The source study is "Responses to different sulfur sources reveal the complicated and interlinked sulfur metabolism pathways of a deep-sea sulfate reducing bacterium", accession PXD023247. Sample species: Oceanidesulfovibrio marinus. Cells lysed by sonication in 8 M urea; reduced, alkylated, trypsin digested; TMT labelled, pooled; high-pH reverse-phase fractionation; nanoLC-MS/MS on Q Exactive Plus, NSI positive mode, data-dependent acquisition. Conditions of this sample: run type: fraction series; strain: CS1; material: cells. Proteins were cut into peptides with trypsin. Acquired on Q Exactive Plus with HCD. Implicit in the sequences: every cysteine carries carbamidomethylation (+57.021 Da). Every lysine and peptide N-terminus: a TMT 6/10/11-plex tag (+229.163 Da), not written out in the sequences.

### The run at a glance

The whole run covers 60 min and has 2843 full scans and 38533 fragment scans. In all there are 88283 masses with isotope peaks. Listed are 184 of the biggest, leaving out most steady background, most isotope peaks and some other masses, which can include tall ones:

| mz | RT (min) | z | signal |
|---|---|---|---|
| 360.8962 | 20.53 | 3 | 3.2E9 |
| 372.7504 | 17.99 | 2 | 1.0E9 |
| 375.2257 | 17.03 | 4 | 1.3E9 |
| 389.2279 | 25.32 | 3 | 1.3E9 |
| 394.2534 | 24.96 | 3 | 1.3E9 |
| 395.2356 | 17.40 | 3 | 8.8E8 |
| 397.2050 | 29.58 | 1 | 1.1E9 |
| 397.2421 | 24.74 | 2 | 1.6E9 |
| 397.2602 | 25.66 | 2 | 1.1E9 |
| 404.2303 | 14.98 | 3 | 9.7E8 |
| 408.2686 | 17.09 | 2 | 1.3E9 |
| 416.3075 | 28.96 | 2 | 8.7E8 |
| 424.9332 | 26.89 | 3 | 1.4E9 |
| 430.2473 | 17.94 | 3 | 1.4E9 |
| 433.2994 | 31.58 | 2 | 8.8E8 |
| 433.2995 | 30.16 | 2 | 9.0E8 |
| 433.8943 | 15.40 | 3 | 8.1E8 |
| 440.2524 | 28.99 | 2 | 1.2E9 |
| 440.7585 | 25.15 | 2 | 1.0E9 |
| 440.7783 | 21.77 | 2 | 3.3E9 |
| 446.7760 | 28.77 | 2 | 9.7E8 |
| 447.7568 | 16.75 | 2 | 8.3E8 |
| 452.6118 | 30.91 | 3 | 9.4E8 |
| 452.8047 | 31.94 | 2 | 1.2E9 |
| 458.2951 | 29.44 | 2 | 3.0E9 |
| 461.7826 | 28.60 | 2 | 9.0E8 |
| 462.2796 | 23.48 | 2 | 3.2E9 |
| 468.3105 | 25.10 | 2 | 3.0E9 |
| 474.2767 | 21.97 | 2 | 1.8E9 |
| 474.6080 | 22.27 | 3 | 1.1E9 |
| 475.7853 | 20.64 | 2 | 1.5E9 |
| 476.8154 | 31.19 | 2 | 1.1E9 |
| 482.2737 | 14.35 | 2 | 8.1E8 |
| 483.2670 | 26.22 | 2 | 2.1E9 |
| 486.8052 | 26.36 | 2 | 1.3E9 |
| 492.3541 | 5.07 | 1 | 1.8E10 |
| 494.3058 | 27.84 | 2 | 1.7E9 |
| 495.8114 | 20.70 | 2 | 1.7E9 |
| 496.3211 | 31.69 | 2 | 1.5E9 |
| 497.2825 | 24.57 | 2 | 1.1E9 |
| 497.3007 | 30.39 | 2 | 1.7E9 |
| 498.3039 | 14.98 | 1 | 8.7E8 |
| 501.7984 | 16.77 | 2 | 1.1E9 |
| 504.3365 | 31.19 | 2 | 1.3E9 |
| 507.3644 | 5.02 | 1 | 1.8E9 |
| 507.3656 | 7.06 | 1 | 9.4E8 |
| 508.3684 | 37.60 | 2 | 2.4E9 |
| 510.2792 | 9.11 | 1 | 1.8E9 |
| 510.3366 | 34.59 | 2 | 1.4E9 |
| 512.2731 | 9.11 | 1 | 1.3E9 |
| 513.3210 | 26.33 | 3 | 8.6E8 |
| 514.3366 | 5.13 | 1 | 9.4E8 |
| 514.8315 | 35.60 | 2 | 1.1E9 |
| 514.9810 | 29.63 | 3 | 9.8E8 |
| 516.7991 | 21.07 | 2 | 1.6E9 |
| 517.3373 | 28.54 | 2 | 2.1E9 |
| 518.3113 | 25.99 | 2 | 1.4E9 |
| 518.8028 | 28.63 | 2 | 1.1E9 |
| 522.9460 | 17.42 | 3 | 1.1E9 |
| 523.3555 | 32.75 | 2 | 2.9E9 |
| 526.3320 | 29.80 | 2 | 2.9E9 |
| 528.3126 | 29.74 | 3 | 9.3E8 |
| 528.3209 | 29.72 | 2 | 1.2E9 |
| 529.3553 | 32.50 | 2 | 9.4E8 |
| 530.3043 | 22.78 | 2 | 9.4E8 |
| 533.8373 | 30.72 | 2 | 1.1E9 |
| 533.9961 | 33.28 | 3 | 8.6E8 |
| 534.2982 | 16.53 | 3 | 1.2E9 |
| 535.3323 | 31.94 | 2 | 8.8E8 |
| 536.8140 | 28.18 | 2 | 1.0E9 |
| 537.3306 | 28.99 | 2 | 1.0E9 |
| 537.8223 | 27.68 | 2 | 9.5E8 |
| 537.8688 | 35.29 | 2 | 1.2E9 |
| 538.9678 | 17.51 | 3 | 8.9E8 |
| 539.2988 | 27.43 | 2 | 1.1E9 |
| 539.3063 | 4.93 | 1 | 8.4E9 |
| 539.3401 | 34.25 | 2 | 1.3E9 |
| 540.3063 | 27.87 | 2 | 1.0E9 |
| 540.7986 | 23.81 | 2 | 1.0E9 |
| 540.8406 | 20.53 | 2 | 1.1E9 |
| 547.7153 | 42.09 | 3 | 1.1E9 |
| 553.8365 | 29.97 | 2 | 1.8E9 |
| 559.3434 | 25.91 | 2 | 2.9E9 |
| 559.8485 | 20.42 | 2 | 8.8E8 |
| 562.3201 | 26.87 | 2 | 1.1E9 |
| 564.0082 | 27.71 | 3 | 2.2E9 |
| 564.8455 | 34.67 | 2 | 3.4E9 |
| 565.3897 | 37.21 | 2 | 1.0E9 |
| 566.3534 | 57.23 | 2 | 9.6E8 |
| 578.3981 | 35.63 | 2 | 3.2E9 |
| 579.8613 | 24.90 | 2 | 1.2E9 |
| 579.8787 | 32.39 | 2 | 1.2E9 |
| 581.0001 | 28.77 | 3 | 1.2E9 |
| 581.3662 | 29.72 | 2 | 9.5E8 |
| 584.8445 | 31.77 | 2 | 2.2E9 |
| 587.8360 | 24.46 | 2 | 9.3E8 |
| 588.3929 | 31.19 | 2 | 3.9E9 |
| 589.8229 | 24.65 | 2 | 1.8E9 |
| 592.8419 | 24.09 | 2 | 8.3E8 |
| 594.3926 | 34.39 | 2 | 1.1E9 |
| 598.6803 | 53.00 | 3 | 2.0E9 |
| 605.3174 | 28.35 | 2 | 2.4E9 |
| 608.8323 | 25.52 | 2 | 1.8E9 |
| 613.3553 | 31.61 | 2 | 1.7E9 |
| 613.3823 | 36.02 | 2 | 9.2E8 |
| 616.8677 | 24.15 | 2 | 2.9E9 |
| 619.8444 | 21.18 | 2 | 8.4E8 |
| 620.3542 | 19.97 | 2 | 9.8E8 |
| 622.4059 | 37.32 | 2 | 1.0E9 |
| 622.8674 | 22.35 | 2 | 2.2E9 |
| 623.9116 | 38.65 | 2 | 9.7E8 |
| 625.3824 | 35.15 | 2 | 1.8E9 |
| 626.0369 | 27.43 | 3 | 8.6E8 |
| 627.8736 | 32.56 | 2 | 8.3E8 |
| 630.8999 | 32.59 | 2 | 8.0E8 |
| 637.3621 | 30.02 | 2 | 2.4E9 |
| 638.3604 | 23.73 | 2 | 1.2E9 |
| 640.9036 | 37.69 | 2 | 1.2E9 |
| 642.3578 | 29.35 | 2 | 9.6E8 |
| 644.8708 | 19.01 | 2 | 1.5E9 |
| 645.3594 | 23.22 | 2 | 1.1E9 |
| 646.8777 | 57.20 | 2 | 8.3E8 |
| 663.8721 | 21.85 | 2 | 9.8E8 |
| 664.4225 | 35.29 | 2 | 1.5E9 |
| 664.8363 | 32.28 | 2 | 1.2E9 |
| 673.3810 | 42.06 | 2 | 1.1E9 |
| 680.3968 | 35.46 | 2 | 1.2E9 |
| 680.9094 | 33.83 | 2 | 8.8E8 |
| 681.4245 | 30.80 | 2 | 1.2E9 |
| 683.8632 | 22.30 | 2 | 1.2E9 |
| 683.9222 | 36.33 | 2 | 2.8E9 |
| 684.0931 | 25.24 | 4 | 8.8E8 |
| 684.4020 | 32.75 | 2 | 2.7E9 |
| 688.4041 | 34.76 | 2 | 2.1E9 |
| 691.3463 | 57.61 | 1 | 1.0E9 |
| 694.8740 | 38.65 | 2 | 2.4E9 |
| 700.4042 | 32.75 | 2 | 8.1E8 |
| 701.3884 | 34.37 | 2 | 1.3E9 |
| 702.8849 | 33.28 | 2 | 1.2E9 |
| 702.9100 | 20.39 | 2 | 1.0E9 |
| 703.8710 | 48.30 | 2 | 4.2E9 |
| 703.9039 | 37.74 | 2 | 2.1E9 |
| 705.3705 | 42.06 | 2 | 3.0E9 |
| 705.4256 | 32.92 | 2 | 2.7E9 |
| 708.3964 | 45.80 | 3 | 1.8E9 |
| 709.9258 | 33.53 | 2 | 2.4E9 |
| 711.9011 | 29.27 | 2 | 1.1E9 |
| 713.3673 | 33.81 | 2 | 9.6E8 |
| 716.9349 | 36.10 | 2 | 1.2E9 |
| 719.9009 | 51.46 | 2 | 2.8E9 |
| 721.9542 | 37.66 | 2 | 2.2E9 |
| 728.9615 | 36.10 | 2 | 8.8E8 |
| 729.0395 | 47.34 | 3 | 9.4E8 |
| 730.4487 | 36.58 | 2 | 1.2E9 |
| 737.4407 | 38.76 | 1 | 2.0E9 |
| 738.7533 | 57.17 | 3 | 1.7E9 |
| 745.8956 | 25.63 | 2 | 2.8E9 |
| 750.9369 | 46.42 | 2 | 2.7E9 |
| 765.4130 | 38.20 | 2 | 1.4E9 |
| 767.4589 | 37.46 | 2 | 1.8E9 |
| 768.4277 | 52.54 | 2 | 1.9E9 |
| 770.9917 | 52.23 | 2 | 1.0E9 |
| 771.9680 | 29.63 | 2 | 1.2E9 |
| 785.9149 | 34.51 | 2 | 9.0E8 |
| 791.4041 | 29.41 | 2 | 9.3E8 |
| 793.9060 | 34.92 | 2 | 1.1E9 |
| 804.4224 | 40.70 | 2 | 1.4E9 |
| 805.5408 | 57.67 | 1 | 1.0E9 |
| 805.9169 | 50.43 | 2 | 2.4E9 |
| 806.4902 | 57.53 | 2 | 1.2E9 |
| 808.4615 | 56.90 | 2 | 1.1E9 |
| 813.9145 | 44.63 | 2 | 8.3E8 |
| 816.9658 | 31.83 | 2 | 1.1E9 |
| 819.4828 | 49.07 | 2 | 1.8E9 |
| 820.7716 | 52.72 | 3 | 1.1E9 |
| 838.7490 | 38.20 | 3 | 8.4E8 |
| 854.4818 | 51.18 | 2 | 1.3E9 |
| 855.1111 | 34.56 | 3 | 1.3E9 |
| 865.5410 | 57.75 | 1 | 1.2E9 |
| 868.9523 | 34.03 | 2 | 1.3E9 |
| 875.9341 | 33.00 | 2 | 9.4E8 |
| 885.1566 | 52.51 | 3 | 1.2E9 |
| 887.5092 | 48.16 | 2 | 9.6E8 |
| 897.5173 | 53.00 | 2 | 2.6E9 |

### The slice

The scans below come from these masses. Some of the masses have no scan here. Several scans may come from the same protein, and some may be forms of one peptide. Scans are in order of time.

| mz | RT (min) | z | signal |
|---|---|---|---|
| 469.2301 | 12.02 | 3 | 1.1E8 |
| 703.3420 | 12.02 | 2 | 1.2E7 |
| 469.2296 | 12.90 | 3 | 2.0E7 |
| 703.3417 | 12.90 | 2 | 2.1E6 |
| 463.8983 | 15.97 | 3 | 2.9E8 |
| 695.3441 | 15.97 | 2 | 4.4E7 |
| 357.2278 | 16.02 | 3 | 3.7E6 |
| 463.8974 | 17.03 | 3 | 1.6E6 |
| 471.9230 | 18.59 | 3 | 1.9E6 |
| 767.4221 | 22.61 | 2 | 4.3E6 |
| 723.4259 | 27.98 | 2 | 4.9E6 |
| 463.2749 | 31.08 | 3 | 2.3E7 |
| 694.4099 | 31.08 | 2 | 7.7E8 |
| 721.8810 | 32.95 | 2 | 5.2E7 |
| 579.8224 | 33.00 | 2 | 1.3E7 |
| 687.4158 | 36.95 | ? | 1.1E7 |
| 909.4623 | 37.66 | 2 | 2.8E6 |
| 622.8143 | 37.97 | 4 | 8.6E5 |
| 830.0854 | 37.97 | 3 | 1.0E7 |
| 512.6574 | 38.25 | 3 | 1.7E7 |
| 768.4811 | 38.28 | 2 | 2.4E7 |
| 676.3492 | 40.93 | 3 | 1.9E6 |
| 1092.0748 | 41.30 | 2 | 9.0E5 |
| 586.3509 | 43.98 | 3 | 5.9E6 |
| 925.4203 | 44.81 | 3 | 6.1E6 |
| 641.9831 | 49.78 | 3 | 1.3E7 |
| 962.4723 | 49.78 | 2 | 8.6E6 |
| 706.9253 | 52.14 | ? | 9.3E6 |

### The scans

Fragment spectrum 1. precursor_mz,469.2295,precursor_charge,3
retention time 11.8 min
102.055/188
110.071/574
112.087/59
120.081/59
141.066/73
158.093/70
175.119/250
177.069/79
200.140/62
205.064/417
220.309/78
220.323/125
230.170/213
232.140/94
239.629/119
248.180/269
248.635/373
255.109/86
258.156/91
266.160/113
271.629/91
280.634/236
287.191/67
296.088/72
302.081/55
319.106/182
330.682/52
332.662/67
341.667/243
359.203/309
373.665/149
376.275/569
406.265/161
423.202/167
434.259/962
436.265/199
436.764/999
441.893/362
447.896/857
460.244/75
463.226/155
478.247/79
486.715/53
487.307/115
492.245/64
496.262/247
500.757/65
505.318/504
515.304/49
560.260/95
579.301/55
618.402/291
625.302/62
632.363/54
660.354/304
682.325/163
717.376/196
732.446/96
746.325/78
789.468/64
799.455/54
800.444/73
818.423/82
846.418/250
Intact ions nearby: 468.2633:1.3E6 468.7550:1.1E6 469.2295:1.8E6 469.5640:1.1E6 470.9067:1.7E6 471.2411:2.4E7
Annotated peaks: 434.259 [b(2)], 447.896 [prec-CH4SO+++], 110.071 [imm. H], 248.635 [y(4)-CH4SO++], 359.203 [y(3)-CH4SO], 660.354 [b(4)], 846.418 [b(6)], 175.119 [y(1)], 496.262 [y(4)-CH4SO], 341.667 [y(6)-CH4SO++], 280.634 [y(4)++], 230.170 [whole tag], 717.376 [b(5)], 102.055 [imm. E], 423.202 [y(3)], 682.325 [y(6)-CH4SO], 406.265 [a(2)], 463.226 [prec-H2O+++], 373.665 [y(6)++], 560.260 [y(4)], 258.156 [y(2)-CH4SO], 271.629 [y(4)-H2O++], 818.423 [a(6)], 746.325 [y(6)], 158.093 [y(1)-NH3], 287.191 [b(1)], 492.245 [b(7)++], 625.302 [y(5)-CH4SO], 120.081 [imm. F], 112.087 [imm. R-NH3], 632.363 [a(4)], 486.715 [y(8)++]
Peptide: GFPEGEHTM(ox)R (near certain)

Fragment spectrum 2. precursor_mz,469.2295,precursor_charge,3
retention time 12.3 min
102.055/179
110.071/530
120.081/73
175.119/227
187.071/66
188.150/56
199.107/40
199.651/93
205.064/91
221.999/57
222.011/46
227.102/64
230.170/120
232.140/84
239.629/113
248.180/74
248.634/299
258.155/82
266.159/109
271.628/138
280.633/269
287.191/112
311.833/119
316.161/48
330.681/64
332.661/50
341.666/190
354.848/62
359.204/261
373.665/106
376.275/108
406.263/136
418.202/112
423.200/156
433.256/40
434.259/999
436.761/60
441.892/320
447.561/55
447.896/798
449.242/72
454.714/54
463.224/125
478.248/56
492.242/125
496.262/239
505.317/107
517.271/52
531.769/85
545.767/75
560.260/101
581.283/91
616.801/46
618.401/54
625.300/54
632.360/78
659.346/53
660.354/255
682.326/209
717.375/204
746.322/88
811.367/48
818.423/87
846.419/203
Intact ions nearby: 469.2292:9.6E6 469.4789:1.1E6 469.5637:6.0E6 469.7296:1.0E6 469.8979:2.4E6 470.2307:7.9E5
Same precursor as scan 1. The peaks in common include that scan's b(6), b(7)++, y(1), y(3), y(4), y(4)++, y(6) and y(6)++.
Annotated peaks: 434.259 [b(2)], 447.896 [prec-CH4SO+++], 110.071 [imm. H], 248.634 [y(4)-CH4SO++], 280.633 [y(4)++], 359.204 [y(3)-CH4SO], 660.354 [b(4)], 496.262 [y(4)-CH4SO], 175.119 [y(1)], 682.326 [y(6)-CH4SO], 717.375 [b(5)], 846.419 [b(6)], 341.666 [y(6)-CH4SO++], 102.055 [imm. E], 423.200 [y(3)], 271.628 [y(4)-H2O++], 406.263 [a(2)], 492.242 [b(7)++], 463.224 [prec-H2O+++], 230.170 [whole tag], 287.191 [b(1)], 373.665 [y(6)++], 560.260 [y(4)], 746.322 [y(6)], 818.423 [a(6)], 258.155 [y(2)-CH4SO], 632.360 [a(4)], 120.081 [imm. F], 187.071 [int. EG], 227.102 [int. PE], 625.300 [y(5)-CH4SO], 811.367 [y(7)-CH4SO], 199.107 [int. PE-CO]
Peptide: GFPEGEHTM(ox)R (near certain)

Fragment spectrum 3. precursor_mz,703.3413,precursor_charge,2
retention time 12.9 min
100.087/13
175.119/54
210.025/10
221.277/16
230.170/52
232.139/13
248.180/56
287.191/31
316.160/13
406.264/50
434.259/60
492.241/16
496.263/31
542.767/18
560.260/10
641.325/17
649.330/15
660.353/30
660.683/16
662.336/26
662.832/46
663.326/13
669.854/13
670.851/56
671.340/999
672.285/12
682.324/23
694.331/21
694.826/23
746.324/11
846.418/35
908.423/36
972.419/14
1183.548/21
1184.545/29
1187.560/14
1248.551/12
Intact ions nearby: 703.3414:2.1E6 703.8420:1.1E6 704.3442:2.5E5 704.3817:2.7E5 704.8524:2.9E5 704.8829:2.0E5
The same neutral mass as scan 1, at another charge. Shared peaks include scan 1's b(1), b(2), b(4), b(6), b(7)++, y(1), y(4) and y(6).
Annotated peaks: 671.340 [prec-CH4SO++], 434.259 [b(2)], 175.119 [y(1)], 230.170 [whole tag], 406.264 [a(2)], 908.423 [y(8)-CH4SO], 846.418 [b(6)], 287.191 [b(1)], 496.263 [y(4)-CH4SO], 660.353 [b(4)], 682.324 [y(6)-CH4SO], 694.826 [prec-NH3++], 694.331 [prec-H2O++], 542.767 [b(8)++], 492.241 [b(7)++], 972.419 [y(8)], 746.324 [y(6)], 560.260 [y(4)]
Peptide: GFPEGEHTM(ox)R (near certain)

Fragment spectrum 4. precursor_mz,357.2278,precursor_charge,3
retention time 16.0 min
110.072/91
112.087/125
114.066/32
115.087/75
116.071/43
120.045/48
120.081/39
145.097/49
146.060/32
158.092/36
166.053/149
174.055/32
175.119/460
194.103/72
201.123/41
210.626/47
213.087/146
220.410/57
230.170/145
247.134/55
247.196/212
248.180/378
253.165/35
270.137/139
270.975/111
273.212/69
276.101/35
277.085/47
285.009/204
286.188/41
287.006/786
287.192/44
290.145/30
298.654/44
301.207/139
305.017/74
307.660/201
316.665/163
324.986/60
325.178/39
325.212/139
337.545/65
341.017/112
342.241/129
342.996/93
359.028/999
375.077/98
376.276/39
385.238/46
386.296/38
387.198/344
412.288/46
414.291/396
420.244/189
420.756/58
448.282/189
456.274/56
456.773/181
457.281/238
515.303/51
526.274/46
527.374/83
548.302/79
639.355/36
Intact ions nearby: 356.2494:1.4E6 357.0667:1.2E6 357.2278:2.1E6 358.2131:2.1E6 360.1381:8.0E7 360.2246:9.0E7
Annotated peaks: 175.119 [y(1)], 414.291 [b(2)], 387.198 [y(3)], 448.282 [b(6)++], 230.170 [whole tag], 301.207 [b(1)], 342.241 [b(4)++], 112.087 [imm. R-NH3], 527.374 [b(3)], 194.103 [y(3)++], 273.212 [a(1)], 526.274 [y(4)-NH3], 385.238 [y(6)++], 386.296 [a(2)], 158.092 [y(1)-NH3], 639.355 [y(5)-NH3], 290.145 [y(2)]
Peptide: ALIRPDR (near certain)

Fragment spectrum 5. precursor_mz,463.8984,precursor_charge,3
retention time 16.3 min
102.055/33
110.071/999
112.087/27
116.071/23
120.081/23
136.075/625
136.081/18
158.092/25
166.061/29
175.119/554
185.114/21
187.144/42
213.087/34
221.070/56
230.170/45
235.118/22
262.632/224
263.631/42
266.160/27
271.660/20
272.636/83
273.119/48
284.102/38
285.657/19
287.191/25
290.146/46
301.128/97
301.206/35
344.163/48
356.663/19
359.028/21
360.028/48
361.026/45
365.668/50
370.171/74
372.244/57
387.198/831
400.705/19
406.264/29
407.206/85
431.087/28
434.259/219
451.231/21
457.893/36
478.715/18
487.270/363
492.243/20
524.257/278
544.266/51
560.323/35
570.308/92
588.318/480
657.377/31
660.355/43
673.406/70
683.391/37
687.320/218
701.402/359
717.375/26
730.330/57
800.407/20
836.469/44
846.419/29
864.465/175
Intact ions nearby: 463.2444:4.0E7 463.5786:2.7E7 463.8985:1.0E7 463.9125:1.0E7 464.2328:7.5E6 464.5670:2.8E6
Relative to scan 1, this peptide measures about 15.99 Da lighter. Recurring here: that scan's b(1), b(2), b(4), b(5), b(6), b(7)++ and y(1). Shifted by that mass, divided by the ion's charge: scan 1's y(3) to 407.206, y(4) to 544.266, y(4)++ to 272.636, y(6) to 730.330, y(6)++ to 365.668.
Annotated peaks: 110.071 [imm. H], 175.119 [y(1)], 434.259 [b(2)], 407.206 [y(3)], 272.636 [y(4)++], 730.330 [y(6)], 544.266 [y(4)], 365.668 [y(6)++], 230.170 [whole tag], 660.355 [b(4)], 263.631 [y(4)-H2O++], 457.893 [prec-H2O+++], 102.055 [imm. E], 846.419 [b(6)], 406.264 [a(2)], 112.087 [imm. R-NH3], 717.375 [b(5)], 287.191 [b(1)], 158.092 [y(1)-NH3], 120.081 [imm. F], 492.243 [b(7)++], 356.663 [y(6)-H2O++], 478.715 [y(8)++]
Peptide: GFPEGEHTMR (near certain)

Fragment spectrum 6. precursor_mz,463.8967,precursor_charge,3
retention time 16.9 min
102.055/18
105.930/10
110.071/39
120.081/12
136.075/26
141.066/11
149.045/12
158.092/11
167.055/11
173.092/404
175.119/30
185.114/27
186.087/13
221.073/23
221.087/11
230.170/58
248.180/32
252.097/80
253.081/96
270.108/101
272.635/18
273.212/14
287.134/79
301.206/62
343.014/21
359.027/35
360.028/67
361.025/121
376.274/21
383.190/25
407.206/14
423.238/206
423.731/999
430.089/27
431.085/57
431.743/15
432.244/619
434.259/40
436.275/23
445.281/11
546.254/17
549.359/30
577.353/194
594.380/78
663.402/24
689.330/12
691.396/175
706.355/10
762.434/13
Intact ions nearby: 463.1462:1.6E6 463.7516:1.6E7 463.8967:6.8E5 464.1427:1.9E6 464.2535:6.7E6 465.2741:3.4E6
The same precursor as scan 5. Shared peaks include that scan's b(2), y(1), y(3) and y(4)++.
Annotated peaks: 230.170 [whole tag], 434.259 [b(2)], 110.071 [imm. H], 175.119 [y(1)], 272.635 [y(4)++], 102.055 [imm. E], 407.206 [y(3)], 120.081 [imm. F], 158.092 [y(1)-NH3]
Peptide: GFPEGEHTMR (very likely)

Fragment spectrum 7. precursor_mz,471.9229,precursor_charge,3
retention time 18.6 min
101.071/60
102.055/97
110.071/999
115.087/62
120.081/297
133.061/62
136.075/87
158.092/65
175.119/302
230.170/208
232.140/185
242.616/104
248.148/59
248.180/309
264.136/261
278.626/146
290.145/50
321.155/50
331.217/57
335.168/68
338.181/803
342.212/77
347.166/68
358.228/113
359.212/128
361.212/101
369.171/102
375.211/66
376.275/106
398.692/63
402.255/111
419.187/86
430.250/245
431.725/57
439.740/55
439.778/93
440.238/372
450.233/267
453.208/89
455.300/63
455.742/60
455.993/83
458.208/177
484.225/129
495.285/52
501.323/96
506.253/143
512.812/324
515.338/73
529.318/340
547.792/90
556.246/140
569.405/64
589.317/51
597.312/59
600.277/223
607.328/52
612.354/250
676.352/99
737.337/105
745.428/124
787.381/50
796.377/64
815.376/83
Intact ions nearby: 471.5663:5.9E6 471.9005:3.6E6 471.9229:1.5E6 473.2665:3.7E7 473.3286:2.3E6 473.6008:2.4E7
Annotated peaks: 110.071 [imm. H], 175.119 [y(1)], 230.170 [whole tag], 278.626 [y(4)++], 556.246 [y(4)], 745.428 [b(5)], 402.255 [b(2)], 102.055 [imm. E], 419.187 [y(3)], 515.338 [b(3)], 335.168 [y(5)++], 158.092 [y(1)-NH3], 331.217 [b(1)], 290.145 [y(2)]
Peptide: TALTEIHEDR (near certain)
Probable second peptide in the scan: EAVM(ox)HFDYR [z=3] - 338.181 [y(2)], 430.250 [b(2)], 453.208 [y(3)], 529.318 [b(3)], 600.277 [y(4)], 676.352 [b(4)], 737.337 [y(5)]

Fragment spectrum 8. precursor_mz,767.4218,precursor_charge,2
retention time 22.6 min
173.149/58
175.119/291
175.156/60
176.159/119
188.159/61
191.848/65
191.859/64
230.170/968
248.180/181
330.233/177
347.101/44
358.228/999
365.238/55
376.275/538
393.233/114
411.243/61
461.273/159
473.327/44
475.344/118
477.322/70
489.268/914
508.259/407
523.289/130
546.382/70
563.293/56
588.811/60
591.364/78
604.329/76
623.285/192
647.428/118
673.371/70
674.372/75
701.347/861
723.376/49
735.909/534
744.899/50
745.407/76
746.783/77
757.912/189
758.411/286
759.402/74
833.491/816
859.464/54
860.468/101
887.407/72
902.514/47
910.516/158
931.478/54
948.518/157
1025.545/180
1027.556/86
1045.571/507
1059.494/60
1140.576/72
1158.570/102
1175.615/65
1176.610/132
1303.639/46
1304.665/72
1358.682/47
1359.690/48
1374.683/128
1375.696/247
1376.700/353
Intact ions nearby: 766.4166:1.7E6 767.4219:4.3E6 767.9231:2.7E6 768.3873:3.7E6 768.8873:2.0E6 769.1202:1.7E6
Annotated peaks: 358.228 [b(1)], 230.170 [whole tag], 489.268 [b(2)], 701.347 [b(4)], 833.491 [y(6)], 376.275 [y(1)], 1045.571 [y(8)], 758.411 [prec-H2O++], 330.233 [a(1)], 461.273 [a(2)], 948.518 [y(7)], 1176.610 [y(9)], 523.289 [y(8)++], 647.428 [y(4)], 475.344 [y(2)], 1158.570 [b(9)], 1027.556 [y(8)-H2O], 887.407 [b(6)], 546.382 [y(3)], 1059.494 [b(8)], 588.811 [y(9)++]
Peptide: QMPDGETAVK (near certain)

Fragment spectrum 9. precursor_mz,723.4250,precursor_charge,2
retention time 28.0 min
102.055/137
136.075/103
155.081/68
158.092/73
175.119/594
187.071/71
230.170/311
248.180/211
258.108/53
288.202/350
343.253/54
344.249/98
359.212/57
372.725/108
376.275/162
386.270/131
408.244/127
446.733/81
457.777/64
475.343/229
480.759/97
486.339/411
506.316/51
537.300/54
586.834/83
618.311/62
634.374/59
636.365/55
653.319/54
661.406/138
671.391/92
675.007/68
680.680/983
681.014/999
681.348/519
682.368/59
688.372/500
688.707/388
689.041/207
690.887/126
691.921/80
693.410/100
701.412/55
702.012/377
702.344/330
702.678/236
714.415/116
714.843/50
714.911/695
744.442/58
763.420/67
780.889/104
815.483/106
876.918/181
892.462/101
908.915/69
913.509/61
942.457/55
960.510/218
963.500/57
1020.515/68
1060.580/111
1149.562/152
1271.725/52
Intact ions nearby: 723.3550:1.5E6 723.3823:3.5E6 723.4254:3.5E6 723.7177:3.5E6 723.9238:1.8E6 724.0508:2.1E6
Annotated peaks: 714.911 [prec-NH3++], 175.119 [y(1)], 486.339 [y(4)], 230.170 [whole tag], 960.510 [b(6)], 386.270 [b(1)], 714.415 [prec-H2O++], 1060.580 [y(9)], 480.759 [b(6)++], 586.834 [b(8)++], 158.092 [y(1)-NH3], 913.509 [y(8)], 636.365 [b(9)++], 537.300 [b(7)++], 1271.725 [b(9)]
Peptide: RFPTNDLVVR (likely)

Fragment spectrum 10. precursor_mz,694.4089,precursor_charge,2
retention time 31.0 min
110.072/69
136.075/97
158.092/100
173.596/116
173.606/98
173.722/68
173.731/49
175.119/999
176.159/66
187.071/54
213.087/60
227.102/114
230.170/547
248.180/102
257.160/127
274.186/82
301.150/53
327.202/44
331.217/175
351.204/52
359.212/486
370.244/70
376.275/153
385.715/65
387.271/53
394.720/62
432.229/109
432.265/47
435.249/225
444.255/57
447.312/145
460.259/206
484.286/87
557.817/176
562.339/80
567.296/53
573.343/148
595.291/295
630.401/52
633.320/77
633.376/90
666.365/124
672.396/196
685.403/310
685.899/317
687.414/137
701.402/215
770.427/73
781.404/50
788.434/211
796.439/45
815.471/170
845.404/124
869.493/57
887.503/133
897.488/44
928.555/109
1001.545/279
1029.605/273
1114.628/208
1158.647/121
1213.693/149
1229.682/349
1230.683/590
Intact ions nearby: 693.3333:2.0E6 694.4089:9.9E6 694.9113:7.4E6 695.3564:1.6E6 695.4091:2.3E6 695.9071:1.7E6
Annotated peaks: 175.119 [y(1)], 230.170 [whole tag], 359.212 [b(1)], 685.899 [prec-NH3++], 685.403 [prec-H2O++], 1001.545 [b(7)], 1029.605 [y(9)], 701.402 [b(4)], 788.434 [b(5)], 1114.628 [b(8)], 460.259 [b(2)], 331.217 [a(1)], 815.471 [y(7)], 1213.693 [b(9)], 573.343 [b(3)], 687.414 [y(6)], 887.503 [b(6)], 257.160 [y(2)-NH3], 928.555 [y(8)], 158.092 [y(1)-NH3], 484.286 [y(4)-NH3], 274.186 [y(2)], 770.427 [b(5)-H2O], 370.244 [y(3)-NH3], 869.493 [b(6)-H2O], 387.271 [y(3)], 301.150 [int. SVN], 432.265 [a(2)], 327.202 [int. VNL]
Peptide: ETLQSVNLVR (near certain)

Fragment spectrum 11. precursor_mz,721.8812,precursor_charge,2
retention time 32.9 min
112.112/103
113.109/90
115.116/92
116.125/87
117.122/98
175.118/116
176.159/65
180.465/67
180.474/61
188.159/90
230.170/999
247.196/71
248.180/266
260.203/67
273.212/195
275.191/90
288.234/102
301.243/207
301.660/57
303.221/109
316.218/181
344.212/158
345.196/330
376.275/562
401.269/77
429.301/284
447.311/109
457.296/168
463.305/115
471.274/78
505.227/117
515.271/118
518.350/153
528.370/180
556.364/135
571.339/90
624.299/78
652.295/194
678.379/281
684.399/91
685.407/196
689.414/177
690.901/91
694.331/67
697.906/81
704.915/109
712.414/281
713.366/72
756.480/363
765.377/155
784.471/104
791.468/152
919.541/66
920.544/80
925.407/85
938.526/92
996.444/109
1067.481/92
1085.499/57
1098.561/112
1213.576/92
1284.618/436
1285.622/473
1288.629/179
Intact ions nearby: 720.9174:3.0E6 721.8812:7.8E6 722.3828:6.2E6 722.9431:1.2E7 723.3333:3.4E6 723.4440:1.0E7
Annotated peaks: 230.170 [whole tag], 376.275 [y(1)], 345.196 [b(1)], 429.301 [y(2)-H2O], 678.379 [y(4)], 652.295 [b(3)], 765.377 [b(4)], 518.350 [y(3)], 791.468 [y(5)], 505.227 [b(2)], 1098.561 [y(7)], 447.311 [y(2)], 996.444 [b(6)], 938.526 [y(6)], 1067.481 [b(7)], 925.407 [b(5)], 624.299 [a(3)], 713.366 [prec-NH3++]
Peptide: DCFLCAAK (near certain)

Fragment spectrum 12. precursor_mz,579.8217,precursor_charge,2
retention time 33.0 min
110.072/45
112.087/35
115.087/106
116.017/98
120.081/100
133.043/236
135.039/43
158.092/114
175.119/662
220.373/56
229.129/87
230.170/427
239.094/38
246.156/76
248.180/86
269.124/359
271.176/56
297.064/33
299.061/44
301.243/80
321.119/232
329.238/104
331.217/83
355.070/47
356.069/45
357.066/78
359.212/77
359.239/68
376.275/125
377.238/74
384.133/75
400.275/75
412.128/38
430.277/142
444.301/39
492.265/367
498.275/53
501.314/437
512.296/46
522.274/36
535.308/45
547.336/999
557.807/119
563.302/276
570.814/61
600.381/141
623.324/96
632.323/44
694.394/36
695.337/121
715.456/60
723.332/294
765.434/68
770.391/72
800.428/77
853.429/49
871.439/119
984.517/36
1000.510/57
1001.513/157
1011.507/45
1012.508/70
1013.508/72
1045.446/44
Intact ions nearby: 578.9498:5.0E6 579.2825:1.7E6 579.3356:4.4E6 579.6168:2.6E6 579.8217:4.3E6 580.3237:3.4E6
Annotated peaks: 175.119 [y(1)], 230.170 [whole tag], 871.439 [b(5)], 158.092 [y(1)-NH3], 120.081 [imm. F], 623.324 [b(3)], 331.217 [a(1)], 359.212 [b(1)], 800.428 [y(6)], 770.391 [b(4)], 570.814 [prec-H2O++], 271.176 [y(2)-NH3], 853.429 [b(5)-H2O], 522.274 [b(2)], 984.517 [b(6)], 112.087 [imm. R-NH3]
Peptide: EYTFTLR (near certain)

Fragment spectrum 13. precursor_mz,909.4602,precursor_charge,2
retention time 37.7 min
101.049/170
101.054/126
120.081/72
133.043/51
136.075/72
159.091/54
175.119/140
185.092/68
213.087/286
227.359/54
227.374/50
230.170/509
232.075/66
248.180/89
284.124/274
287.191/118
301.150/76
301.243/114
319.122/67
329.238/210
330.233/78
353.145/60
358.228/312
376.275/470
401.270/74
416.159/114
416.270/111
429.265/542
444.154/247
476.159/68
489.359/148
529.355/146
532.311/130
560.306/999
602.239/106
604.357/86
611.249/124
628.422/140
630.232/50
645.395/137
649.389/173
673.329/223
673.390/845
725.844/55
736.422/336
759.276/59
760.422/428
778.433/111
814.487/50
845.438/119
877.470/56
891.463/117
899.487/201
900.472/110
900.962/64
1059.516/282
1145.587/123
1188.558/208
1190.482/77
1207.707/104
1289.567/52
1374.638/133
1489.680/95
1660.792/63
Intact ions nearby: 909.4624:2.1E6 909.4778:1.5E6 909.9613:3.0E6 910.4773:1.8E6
Annotated peaks: 230.170 [whole tag], 673.329 [y(5)], 329.238 [b(1)], 529.355 [b(3)], 628.422 [b(4)], 175.119 [y(1)], 1145.587 [b(9)], 301.243 [a(1)], 416.270 [b(2)], 1489.680 [y(13)], 136.075 [imm. Y], 120.081 [imm. F], 1289.567 [y(11)], 814.487 [b(6)]
Peptide: VSLVGEESDSFYTR (near certain)

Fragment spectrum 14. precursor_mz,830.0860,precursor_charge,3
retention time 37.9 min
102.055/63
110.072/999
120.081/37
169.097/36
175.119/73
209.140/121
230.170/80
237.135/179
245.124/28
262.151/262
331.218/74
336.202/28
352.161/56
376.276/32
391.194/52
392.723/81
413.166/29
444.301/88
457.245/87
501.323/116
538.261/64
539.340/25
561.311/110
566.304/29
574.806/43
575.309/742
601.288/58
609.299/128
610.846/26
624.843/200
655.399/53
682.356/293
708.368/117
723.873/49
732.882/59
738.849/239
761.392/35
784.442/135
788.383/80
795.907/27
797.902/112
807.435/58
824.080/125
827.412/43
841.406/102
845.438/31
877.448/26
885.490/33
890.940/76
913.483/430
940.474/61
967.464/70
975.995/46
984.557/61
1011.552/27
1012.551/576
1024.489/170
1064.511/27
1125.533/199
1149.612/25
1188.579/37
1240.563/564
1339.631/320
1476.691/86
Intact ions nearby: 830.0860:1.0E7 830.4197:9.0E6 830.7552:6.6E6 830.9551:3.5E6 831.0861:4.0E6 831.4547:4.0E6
Annotated peaks: 110.072 [imm. H], 575.309 [b(9)++], 1012.551 [b(8)], 1240.563 [y(11)], 913.483 [b(7)], 1339.631 [y(12)], 682.356 [b(11)++], 262.151 [y(2)], 738.849 [y(13)++], 624.843 [b(10)++], 1125.533 [y(10)], 237.135 [int. VH], 1024.489 [y(9)], 784.442 [b(6)], 609.299 [y(5)], 824.080 [prec-H2O+++], 209.140 [int. VH-CO], 708.368 [y(6)], 501.323 [b(3)], 841.406 [b(14)++], 444.301 [b(2)], 1476.691 [y(13)], 230.170 [whole tag], 788.383 [y(14)++], 890.940 [b(15)++], 331.218 [b(1)], 175.119 [y(1)], 967.464 [y(8)], 538.261 [y(4)], 102.055 [imm. E], 940.474 [b(16)++], 984.557 [a(8)], 732.882 [b(12)++], 807.435 [y(7)], 352.161 [int. HVD], 655.399 [b(5)], 391.194 [y(3)], 723.873 [b(12)-H2O++], 975.995 [b(17)++], 120.081 [imm. F], 761.392 [b(13)++], 885.490 [a(7)], 413.166 [int. PGEE], 566.304 [b(9)-H2O++], 336.202 [int. VHV], 245.124 [y(2)-NH3], 1149.612 [b(9)]
Peptide: TLGPGEEVHVDTGCVVAFESR (near certain)

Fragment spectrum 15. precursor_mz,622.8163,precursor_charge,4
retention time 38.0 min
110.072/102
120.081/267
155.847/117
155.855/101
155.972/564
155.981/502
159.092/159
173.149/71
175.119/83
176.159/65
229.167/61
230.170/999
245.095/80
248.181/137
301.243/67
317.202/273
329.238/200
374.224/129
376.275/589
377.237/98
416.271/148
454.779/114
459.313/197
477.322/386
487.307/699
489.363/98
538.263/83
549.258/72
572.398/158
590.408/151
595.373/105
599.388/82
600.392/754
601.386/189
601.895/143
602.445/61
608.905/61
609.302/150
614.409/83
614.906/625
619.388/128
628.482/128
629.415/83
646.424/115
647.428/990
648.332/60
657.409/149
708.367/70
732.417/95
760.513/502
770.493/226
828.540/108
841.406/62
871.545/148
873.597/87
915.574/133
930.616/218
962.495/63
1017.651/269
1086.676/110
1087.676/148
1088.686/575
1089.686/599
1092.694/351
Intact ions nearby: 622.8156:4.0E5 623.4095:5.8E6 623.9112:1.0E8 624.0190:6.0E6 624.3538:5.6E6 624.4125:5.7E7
The same neutral mass as scan 14, at another charge and at about the same time. Shared peaks include that scan's b(14)++, y(1), y(4), y(5) and y(6).
Annotated peaks: 230.170 [whole tag], 120.081 [imm. F], 609.302 [y(5)], 110.072 [imm. H], 175.119 [y(1)], 538.263 [y(4)], 708.367 [y(6)], 841.406 [b(14)++]
Peptide: TLGPGEEVHVDTGCVVAFESR (very likely)

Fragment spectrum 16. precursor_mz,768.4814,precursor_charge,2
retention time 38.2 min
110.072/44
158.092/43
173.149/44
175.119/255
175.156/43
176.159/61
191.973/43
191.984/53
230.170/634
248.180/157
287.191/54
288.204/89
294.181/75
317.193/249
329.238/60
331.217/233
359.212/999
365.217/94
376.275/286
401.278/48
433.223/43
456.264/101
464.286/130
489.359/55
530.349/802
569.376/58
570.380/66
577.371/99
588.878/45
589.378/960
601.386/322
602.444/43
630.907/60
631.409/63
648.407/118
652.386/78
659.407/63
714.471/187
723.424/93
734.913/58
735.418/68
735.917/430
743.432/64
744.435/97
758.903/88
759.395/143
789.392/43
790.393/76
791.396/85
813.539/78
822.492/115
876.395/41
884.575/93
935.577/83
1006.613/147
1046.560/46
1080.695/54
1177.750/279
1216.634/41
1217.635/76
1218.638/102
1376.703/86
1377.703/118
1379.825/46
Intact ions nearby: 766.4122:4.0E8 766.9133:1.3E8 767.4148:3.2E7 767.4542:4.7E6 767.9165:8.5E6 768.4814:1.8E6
Annotated peaks: 359.212 [b(1)], 589.378 [y(10)++], 530.349 [y(3)], 230.170 [whole tag], 601.386 [y(4)], 376.275 [y(1)], 1177.750 [y(10)], 331.217 [a(1)], 714.471 [y(5)], 1006.613 [b(8)], 464.286 [int. PPVAV], 822.492 [b(6)], 456.264 [b(2)], 577.371 [int. PPVAVI], 365.217 [int. PPVA], 884.575 [y(7)], 723.424 [b(5)], 935.577 [b(7)], 652.386 [b(4)], 813.539 [y(6)], 294.181 [int. PPV], 1080.695 [y(9)]
Peptide: EPPVAVIAPGK (near certain)

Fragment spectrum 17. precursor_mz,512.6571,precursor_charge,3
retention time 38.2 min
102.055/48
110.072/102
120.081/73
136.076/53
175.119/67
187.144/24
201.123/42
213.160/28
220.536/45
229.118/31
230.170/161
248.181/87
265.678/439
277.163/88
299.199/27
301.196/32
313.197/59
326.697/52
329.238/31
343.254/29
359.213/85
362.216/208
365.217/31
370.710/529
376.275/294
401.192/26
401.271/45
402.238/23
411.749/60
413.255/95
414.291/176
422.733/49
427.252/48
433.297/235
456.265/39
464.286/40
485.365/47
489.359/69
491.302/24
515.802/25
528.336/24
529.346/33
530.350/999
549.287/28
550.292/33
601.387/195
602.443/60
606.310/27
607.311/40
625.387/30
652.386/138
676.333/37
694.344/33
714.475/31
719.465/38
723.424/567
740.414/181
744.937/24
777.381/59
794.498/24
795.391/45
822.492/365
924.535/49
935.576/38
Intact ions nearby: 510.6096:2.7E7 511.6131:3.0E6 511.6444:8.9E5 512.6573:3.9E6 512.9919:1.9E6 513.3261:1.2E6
The same neutral mass as scan 16, in a different charge state and at about the same time. Shared peaks include that scan's b(4), b(5), b(6), b(7), y(1), y(3), y(4) and y(5).
Annotated peaks: 530.350 [y(3)], 723.424 [b(5)], 265.678 [y(3)++], 822.492 [b(6)], 376.275 [y(1)], 433.297 [y(2)], 601.387 [y(4)], 230.170 [whole tag], 652.386 [b(4)], 359.213 [b(1)], 102.055 [imm. E], 464.286 [int. PPVAV], 456.265 [b(2)], 935.576 [b(7)], 301.196 [y(4)++], 714.475 [y(5)], 365.217 [int. PPVA], 213.160 [int. VI], 794.498 [a(6)]
Peptide: EPPVAVIAPGK (near certain)

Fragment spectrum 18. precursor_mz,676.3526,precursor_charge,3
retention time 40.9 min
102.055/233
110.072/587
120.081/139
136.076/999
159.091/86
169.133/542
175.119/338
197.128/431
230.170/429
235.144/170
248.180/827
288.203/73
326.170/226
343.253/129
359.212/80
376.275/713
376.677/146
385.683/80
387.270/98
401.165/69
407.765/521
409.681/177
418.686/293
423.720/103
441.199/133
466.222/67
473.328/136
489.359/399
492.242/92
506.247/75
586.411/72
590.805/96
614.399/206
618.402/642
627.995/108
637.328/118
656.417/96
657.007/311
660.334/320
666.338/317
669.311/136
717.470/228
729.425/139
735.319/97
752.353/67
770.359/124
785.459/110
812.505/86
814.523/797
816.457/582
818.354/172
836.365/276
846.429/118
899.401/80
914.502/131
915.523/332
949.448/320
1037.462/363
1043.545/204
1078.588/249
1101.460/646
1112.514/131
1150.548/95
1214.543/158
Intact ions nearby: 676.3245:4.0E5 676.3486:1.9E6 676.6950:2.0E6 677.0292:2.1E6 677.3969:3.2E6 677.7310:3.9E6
Annotated peaks: 136.076 [imm. Y], 816.457 [y(7)], 230.170 [whole tag], 175.119 [y(1)], 915.523 [y(8)], 949.448 [b(6)], 836.365 [b(5)], 1078.588 [y(9)], 614.399 [y(5)], 818.354 [b(5)-H2O], 729.425 [y(6)], 1112.514 [b(7)], 387.270 [y(3)], 735.319 [b(4)], 288.203 [y(2)]
Peptide: DM(ox)QDTLYVSDNIVLR (near certain)

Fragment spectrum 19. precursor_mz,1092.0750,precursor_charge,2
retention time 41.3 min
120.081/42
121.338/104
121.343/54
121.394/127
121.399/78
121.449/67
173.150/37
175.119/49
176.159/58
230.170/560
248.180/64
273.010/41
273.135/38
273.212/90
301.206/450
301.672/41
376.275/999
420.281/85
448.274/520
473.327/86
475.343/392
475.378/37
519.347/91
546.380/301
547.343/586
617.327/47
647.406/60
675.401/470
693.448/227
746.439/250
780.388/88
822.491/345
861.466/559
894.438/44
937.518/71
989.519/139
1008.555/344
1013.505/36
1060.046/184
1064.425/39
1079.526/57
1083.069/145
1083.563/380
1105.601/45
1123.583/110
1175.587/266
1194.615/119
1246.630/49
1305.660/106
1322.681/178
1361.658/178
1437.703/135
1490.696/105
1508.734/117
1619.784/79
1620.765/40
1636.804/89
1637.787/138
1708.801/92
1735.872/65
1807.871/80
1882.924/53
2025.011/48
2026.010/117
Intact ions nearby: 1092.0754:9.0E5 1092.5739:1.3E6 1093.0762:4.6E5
Annotated peaks: 376.275 [y(1)], 230.170 [whole tag], 475.343 [y(2)], 1083.563 [prec-NH3++], 546.380 [y(3)], 1083.069 [prec-H2O++], 1637.787 [b(13)], 1437.703 [b(11)], 1508.734 [b(12)], 1490.696 [b(12)-H2O], 1708.801 [b(14)], 1807.871 [b(15)], 1619.784 [b(13)-H2O], 1079.526 [b(8)], 894.438 [b(6)], 120.081 [imm. F], 1620.765 [b(13)-NH3]
Peptide: DVTFSDGQPFNAEAVK (very likely)

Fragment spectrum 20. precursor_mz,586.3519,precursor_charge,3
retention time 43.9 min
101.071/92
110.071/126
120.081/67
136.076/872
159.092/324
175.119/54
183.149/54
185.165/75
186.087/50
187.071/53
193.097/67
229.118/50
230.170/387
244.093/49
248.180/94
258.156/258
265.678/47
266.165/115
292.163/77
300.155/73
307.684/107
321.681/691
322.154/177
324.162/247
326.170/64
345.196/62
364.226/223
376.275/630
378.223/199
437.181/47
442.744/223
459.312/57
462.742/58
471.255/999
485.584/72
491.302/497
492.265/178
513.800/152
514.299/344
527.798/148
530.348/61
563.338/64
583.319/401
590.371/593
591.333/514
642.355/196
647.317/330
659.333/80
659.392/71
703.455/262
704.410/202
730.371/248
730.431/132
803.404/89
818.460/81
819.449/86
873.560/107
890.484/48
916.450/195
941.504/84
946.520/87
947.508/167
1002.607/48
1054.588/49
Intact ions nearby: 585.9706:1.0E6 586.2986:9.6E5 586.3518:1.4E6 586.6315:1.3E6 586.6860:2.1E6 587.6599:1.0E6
Annotated peaks: 471.255 [b(6)++], 321.681 [b(3)++], 376.275 [y(1)], 590.371 [y(3)], 491.302 [y(2)], 230.170 [whole tag], 514.299 [b(2)], 703.455 [y(4)], 442.744 [b(5)++], 378.223 [b(4)++], 642.355 [b(3)], 527.798 [b(7)++], 110.071 [imm. H], 873.560 [y(6)], 101.071 [imm. Q], 941.504 [b(6)], 300.155 [int. IEG], 120.081 [imm. F], 462.742 [b(6)-NH3++], 187.071 [int. EG], 1054.588 [b(7)], 1002.607 [y(7)]
Peptide: FHQIEGLLVDK (near certain)

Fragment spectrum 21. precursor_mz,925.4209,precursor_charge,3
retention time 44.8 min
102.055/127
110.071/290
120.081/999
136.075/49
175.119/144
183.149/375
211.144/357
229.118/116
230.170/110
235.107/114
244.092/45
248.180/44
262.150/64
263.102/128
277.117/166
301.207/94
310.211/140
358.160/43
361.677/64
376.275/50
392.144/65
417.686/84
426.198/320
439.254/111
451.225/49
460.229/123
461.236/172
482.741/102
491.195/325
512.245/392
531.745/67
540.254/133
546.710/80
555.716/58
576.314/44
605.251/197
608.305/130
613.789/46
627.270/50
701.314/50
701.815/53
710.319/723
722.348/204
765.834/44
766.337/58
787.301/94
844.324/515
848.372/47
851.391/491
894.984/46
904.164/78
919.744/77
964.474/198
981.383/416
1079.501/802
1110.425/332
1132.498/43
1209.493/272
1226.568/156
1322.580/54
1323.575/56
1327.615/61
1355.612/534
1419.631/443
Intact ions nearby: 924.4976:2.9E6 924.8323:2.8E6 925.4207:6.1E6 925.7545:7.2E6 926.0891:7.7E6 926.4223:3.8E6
Annotated peaks: 120.081 [imm. F], 1079.501 [b(7)], 710.319 [y(12)++], 1355.612 [b(9)], 844.324 [y(7)], 851.391 [b(5)], 1419.631 [y(12)], 981.383 [y(8)], 512.245 [y(4)], 183.149 [int. PI-CO], 211.144 [int. PI], 1110.425 [y(9)], 491.195 [y(8)++], 110.071 [imm. H], 1209.493 [y(10)], 722.348 [b(4)], 964.474 [b(6)], 605.251 [y(10)++], 461.236 [b(2)], 277.117 [int. FE], 1226.568 [b(8)], 175.119 [y(1)], 310.211 [int. PIV], 608.305 [b(3)], 263.102 [int. DF], 102.055 [imm. E], 229.118 [int. LD], 235.107 [int. DF-CO], 439.254 [int. EPIV], 230.170 [whole tag], 301.207 [b(1)], 787.301 [y(6)], 546.710 [y(9)-H2O++], 919.744 [prec-NH3+++], 392.144 [int. DFE], 262.150 [y(2)], 1327.615 [a(9)], 766.337 [y(13)-H2O++ iso1], 555.716 [y(9)++], 1323.575 [y(11) iso1], 1322.580 [y(11)], 701.815 [y(12)-H2O++ iso1], 627.270 [y(5)], 701.314 [y(12)-H2O++], 136.075 [imm. Y], 848.372 [y(14)++], 244.092 [int. NE], 576.314 [int. PIVEH], 765.834 [y(13)-H2O++], 358.160 [int. ELD]
Peptide: ACFNELDFEPIVEHGCDSYSR (near certain)

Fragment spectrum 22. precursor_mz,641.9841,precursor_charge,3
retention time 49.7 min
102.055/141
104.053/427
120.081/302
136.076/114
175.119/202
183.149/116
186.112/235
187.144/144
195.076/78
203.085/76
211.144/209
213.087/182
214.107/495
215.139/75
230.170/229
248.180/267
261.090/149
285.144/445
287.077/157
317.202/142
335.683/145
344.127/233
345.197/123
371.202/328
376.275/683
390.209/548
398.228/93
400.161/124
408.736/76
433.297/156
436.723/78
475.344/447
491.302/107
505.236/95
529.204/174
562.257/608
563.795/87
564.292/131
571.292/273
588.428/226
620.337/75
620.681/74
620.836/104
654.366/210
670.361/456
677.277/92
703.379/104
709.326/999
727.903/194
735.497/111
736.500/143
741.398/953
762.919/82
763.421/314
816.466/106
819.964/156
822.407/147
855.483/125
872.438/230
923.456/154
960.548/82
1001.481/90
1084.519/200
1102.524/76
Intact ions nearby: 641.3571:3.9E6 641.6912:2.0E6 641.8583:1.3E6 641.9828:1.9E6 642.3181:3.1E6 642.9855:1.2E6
Annotated peaks: 709.326 [y(7)], 741.398 [b(5)], 562.257 [y(6)], 390.209 [y(4)], 670.361 [b(4)], 104.053 [imm. M], 120.081 [imm. F], 571.292 [b(3)], 872.438 [b(6)], 230.170 [whole tag], 175.119 [y(1)], 1084.519 [b(8)-H2O], 923.456 [y(9)], 261.090 [int. ME], 822.407 [y(8)], 187.144 [int. TI-CO], 317.202 [a(1)], 102.055 [imm. E], 345.197 [b(1)], 505.236 [y(5)], 1001.481 [b(7)], 203.085 [int. AM], 1102.524 [b(8)], 215.139 [int. TI]
Peptide: DPEVAMETIFGDGSAR (near certain)

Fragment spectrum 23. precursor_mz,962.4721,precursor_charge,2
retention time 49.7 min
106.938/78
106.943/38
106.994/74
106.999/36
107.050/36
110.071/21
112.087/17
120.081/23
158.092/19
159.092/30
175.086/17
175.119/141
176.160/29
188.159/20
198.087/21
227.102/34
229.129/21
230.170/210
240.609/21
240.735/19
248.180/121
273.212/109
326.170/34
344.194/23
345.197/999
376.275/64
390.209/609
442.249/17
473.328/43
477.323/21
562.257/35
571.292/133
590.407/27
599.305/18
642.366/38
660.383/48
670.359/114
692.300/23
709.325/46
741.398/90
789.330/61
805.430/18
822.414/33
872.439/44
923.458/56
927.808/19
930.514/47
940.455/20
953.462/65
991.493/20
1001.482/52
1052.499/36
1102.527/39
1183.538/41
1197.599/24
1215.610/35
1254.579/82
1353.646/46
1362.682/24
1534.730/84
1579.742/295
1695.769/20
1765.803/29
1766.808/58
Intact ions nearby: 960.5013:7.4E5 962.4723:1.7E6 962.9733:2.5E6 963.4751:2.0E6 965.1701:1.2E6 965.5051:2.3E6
Same neutral mass as scan 22, at another charge and at about the same time. The peaks in common include scan 22's b(7), b(8), y(1), y(4), y(6), y(7), y(8) and y(9).
Annotated peaks: 345.197 [b(1)], 390.209 [y(4)], 1579.742 [y(15)], 230.170 [whole tag], 175.119 [y(1)], 571.292 [b(3)], 670.359 [b(4)], 741.398 [b(5)], 1534.730 [b(12)], 1254.579 [y(12)], 953.462 [prec-H2O++], 923.458 [y(9)], 1001.482 [b(7)], 709.325 [y(7)], 1353.646 [y(13)], 872.439 [b(6)], 1183.538 [y(11)], 1102.527 [b(8)], 642.366 [a(4)], 1052.499 [y(10)], 562.257 [y(6)], 1215.610 [b(9)], 227.102 [int. PE], 326.170 [int. PEV], 822.414 [y(8)], 1197.599 [b(9)-H2O], 1362.682 [b(10)], 120.081 [imm. F], 692.300 [y(7)-NH3], 229.129 [y(2)-NH3], 158.092 [y(1)-NH3], 442.249 [b(2)], 112.087 [imm. R-NH3]
Peptide: DPEVAMETIFGDGSAR (near certain)

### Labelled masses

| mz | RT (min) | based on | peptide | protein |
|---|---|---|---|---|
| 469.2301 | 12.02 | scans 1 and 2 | GFPEGEHTM(ox)R | NADH-quinone oxidoreductase subunit D (A0A6P1ZI24) |
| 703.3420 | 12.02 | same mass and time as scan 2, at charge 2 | GFPEGEHTM(ox)R | NADH-quinone oxidoreductase subunit D (A0A6P1ZI24) |
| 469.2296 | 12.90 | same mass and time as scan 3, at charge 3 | GFPEGEHTM(ox)R | NADH-quinone oxidoreductase subunit D (A0A6P1ZI24) |
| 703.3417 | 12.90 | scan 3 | GFPEGEHTM(ox)R | NADH-quinone oxidoreductase subunit D (A0A6P1ZI24) |
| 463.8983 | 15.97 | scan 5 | GFPEGEHTMR | NADH-quinone oxidoreductase subunit D (A0A6P1ZI24) |
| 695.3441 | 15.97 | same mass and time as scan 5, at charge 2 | GFPEGEHTMR | NADH-quinone oxidoreductase subunit D (A0A6P1ZI24) |
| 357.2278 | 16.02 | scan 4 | ALIRPDR | nikA |
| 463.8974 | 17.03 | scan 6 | GFPEGEHTMR | NADH-quinone oxidoreductase subunit D (A0A6P1ZI24) |
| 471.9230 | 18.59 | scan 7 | TALTEIHEDR | pheS |
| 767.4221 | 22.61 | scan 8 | QMPDGETAVK | NADH-quinone oxidoreductase subunit D (A0A6P1ZI24) |
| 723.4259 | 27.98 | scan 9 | RFPTNDLVVR (uncertain) | nikA, if the peptide is right |
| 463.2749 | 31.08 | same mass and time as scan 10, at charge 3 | ETLQSVNLVR | NADH-quinone oxidoreductase subunit D (A0A6P1ZI24) |
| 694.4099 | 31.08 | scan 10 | ETLQSVNLVR | NADH-quinone oxidoreductase subunit D (A0A6P1ZI24) |
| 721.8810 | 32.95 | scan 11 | DCFLCAAK | TIGR00266 family protein (A0A6P1ZA53) |
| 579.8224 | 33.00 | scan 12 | EYTFTLR | nikA |
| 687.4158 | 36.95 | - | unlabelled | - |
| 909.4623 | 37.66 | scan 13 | VSLVGEESDSFYTR | nikA |
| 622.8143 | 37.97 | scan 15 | TLGPGEEVHVDTGCVVAFESR | TIGR00266 family protein (A0A6P1ZA53) |
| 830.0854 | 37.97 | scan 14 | TLGPGEEVHVDTGCVVAFESR | TIGR00266 family protein (A0A6P1ZA53) |
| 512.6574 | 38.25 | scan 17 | EPPVAVIAPGK | pheS |
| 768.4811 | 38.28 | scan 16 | EPPVAVIAPGK | pheS |
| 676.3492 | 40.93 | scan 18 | DM(ox)QDTLYVSDNIVLR | pheS |
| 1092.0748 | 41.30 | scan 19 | DVTFSDGQPFNAEAVK | nikA |
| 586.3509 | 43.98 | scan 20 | FHQIEGLLVDK | pheS |
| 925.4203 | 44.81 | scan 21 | ACFNELDFEPIVEHGCDSYSR | NADH-quinone oxidoreductase subunit D (A0A6P1ZI24) |
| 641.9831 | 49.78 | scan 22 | DPEVAMETIFGDGSAR | TIGR00266 family protein (A0A6P1ZA53) |
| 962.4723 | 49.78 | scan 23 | DPEVAMETIFGDGSAR | TIGR00266 family protein (A0A6P1ZA53) |
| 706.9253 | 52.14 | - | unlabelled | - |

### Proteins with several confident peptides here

- Scans 1, 2, 3, 5, 6, 8, 10 and 21: 4 peptides of NADH-quinone oxidoreductase subunit D (DQK91_08940, A0A6P1ZI24). These scans cover residues 232-252, 259-268, 273-282 and 285-294 of its 358 residues.
- Scans 4, 12, 13 and 19: 4 peptides of Nickel ABC transporter, nickel/metallophore periplasmic binding protein (nikA, A0ABX6NJP1). These scans cover residues 92-98, 100-115, 172-178 and 414-427 of its 543 residues. Scan 9 may belong here too.
- Scans 7, 16, 17, 18 and 20: 4 peptides of Phenylalanine--tRNA ligase alpha subunit (pheS, A0ABX6NIE3). These scans cover residues 71-80, 157-171, 186-196 and 210-220 of its 348 residues.
- Scans 11, 14, 15, 22 and 23: 3 peptides of TIGR00266 family protein (DQK91_21095, A0A6P1ZA53). These scans cover residues 108-123, 188-195 and 240-260 of its 335 residues.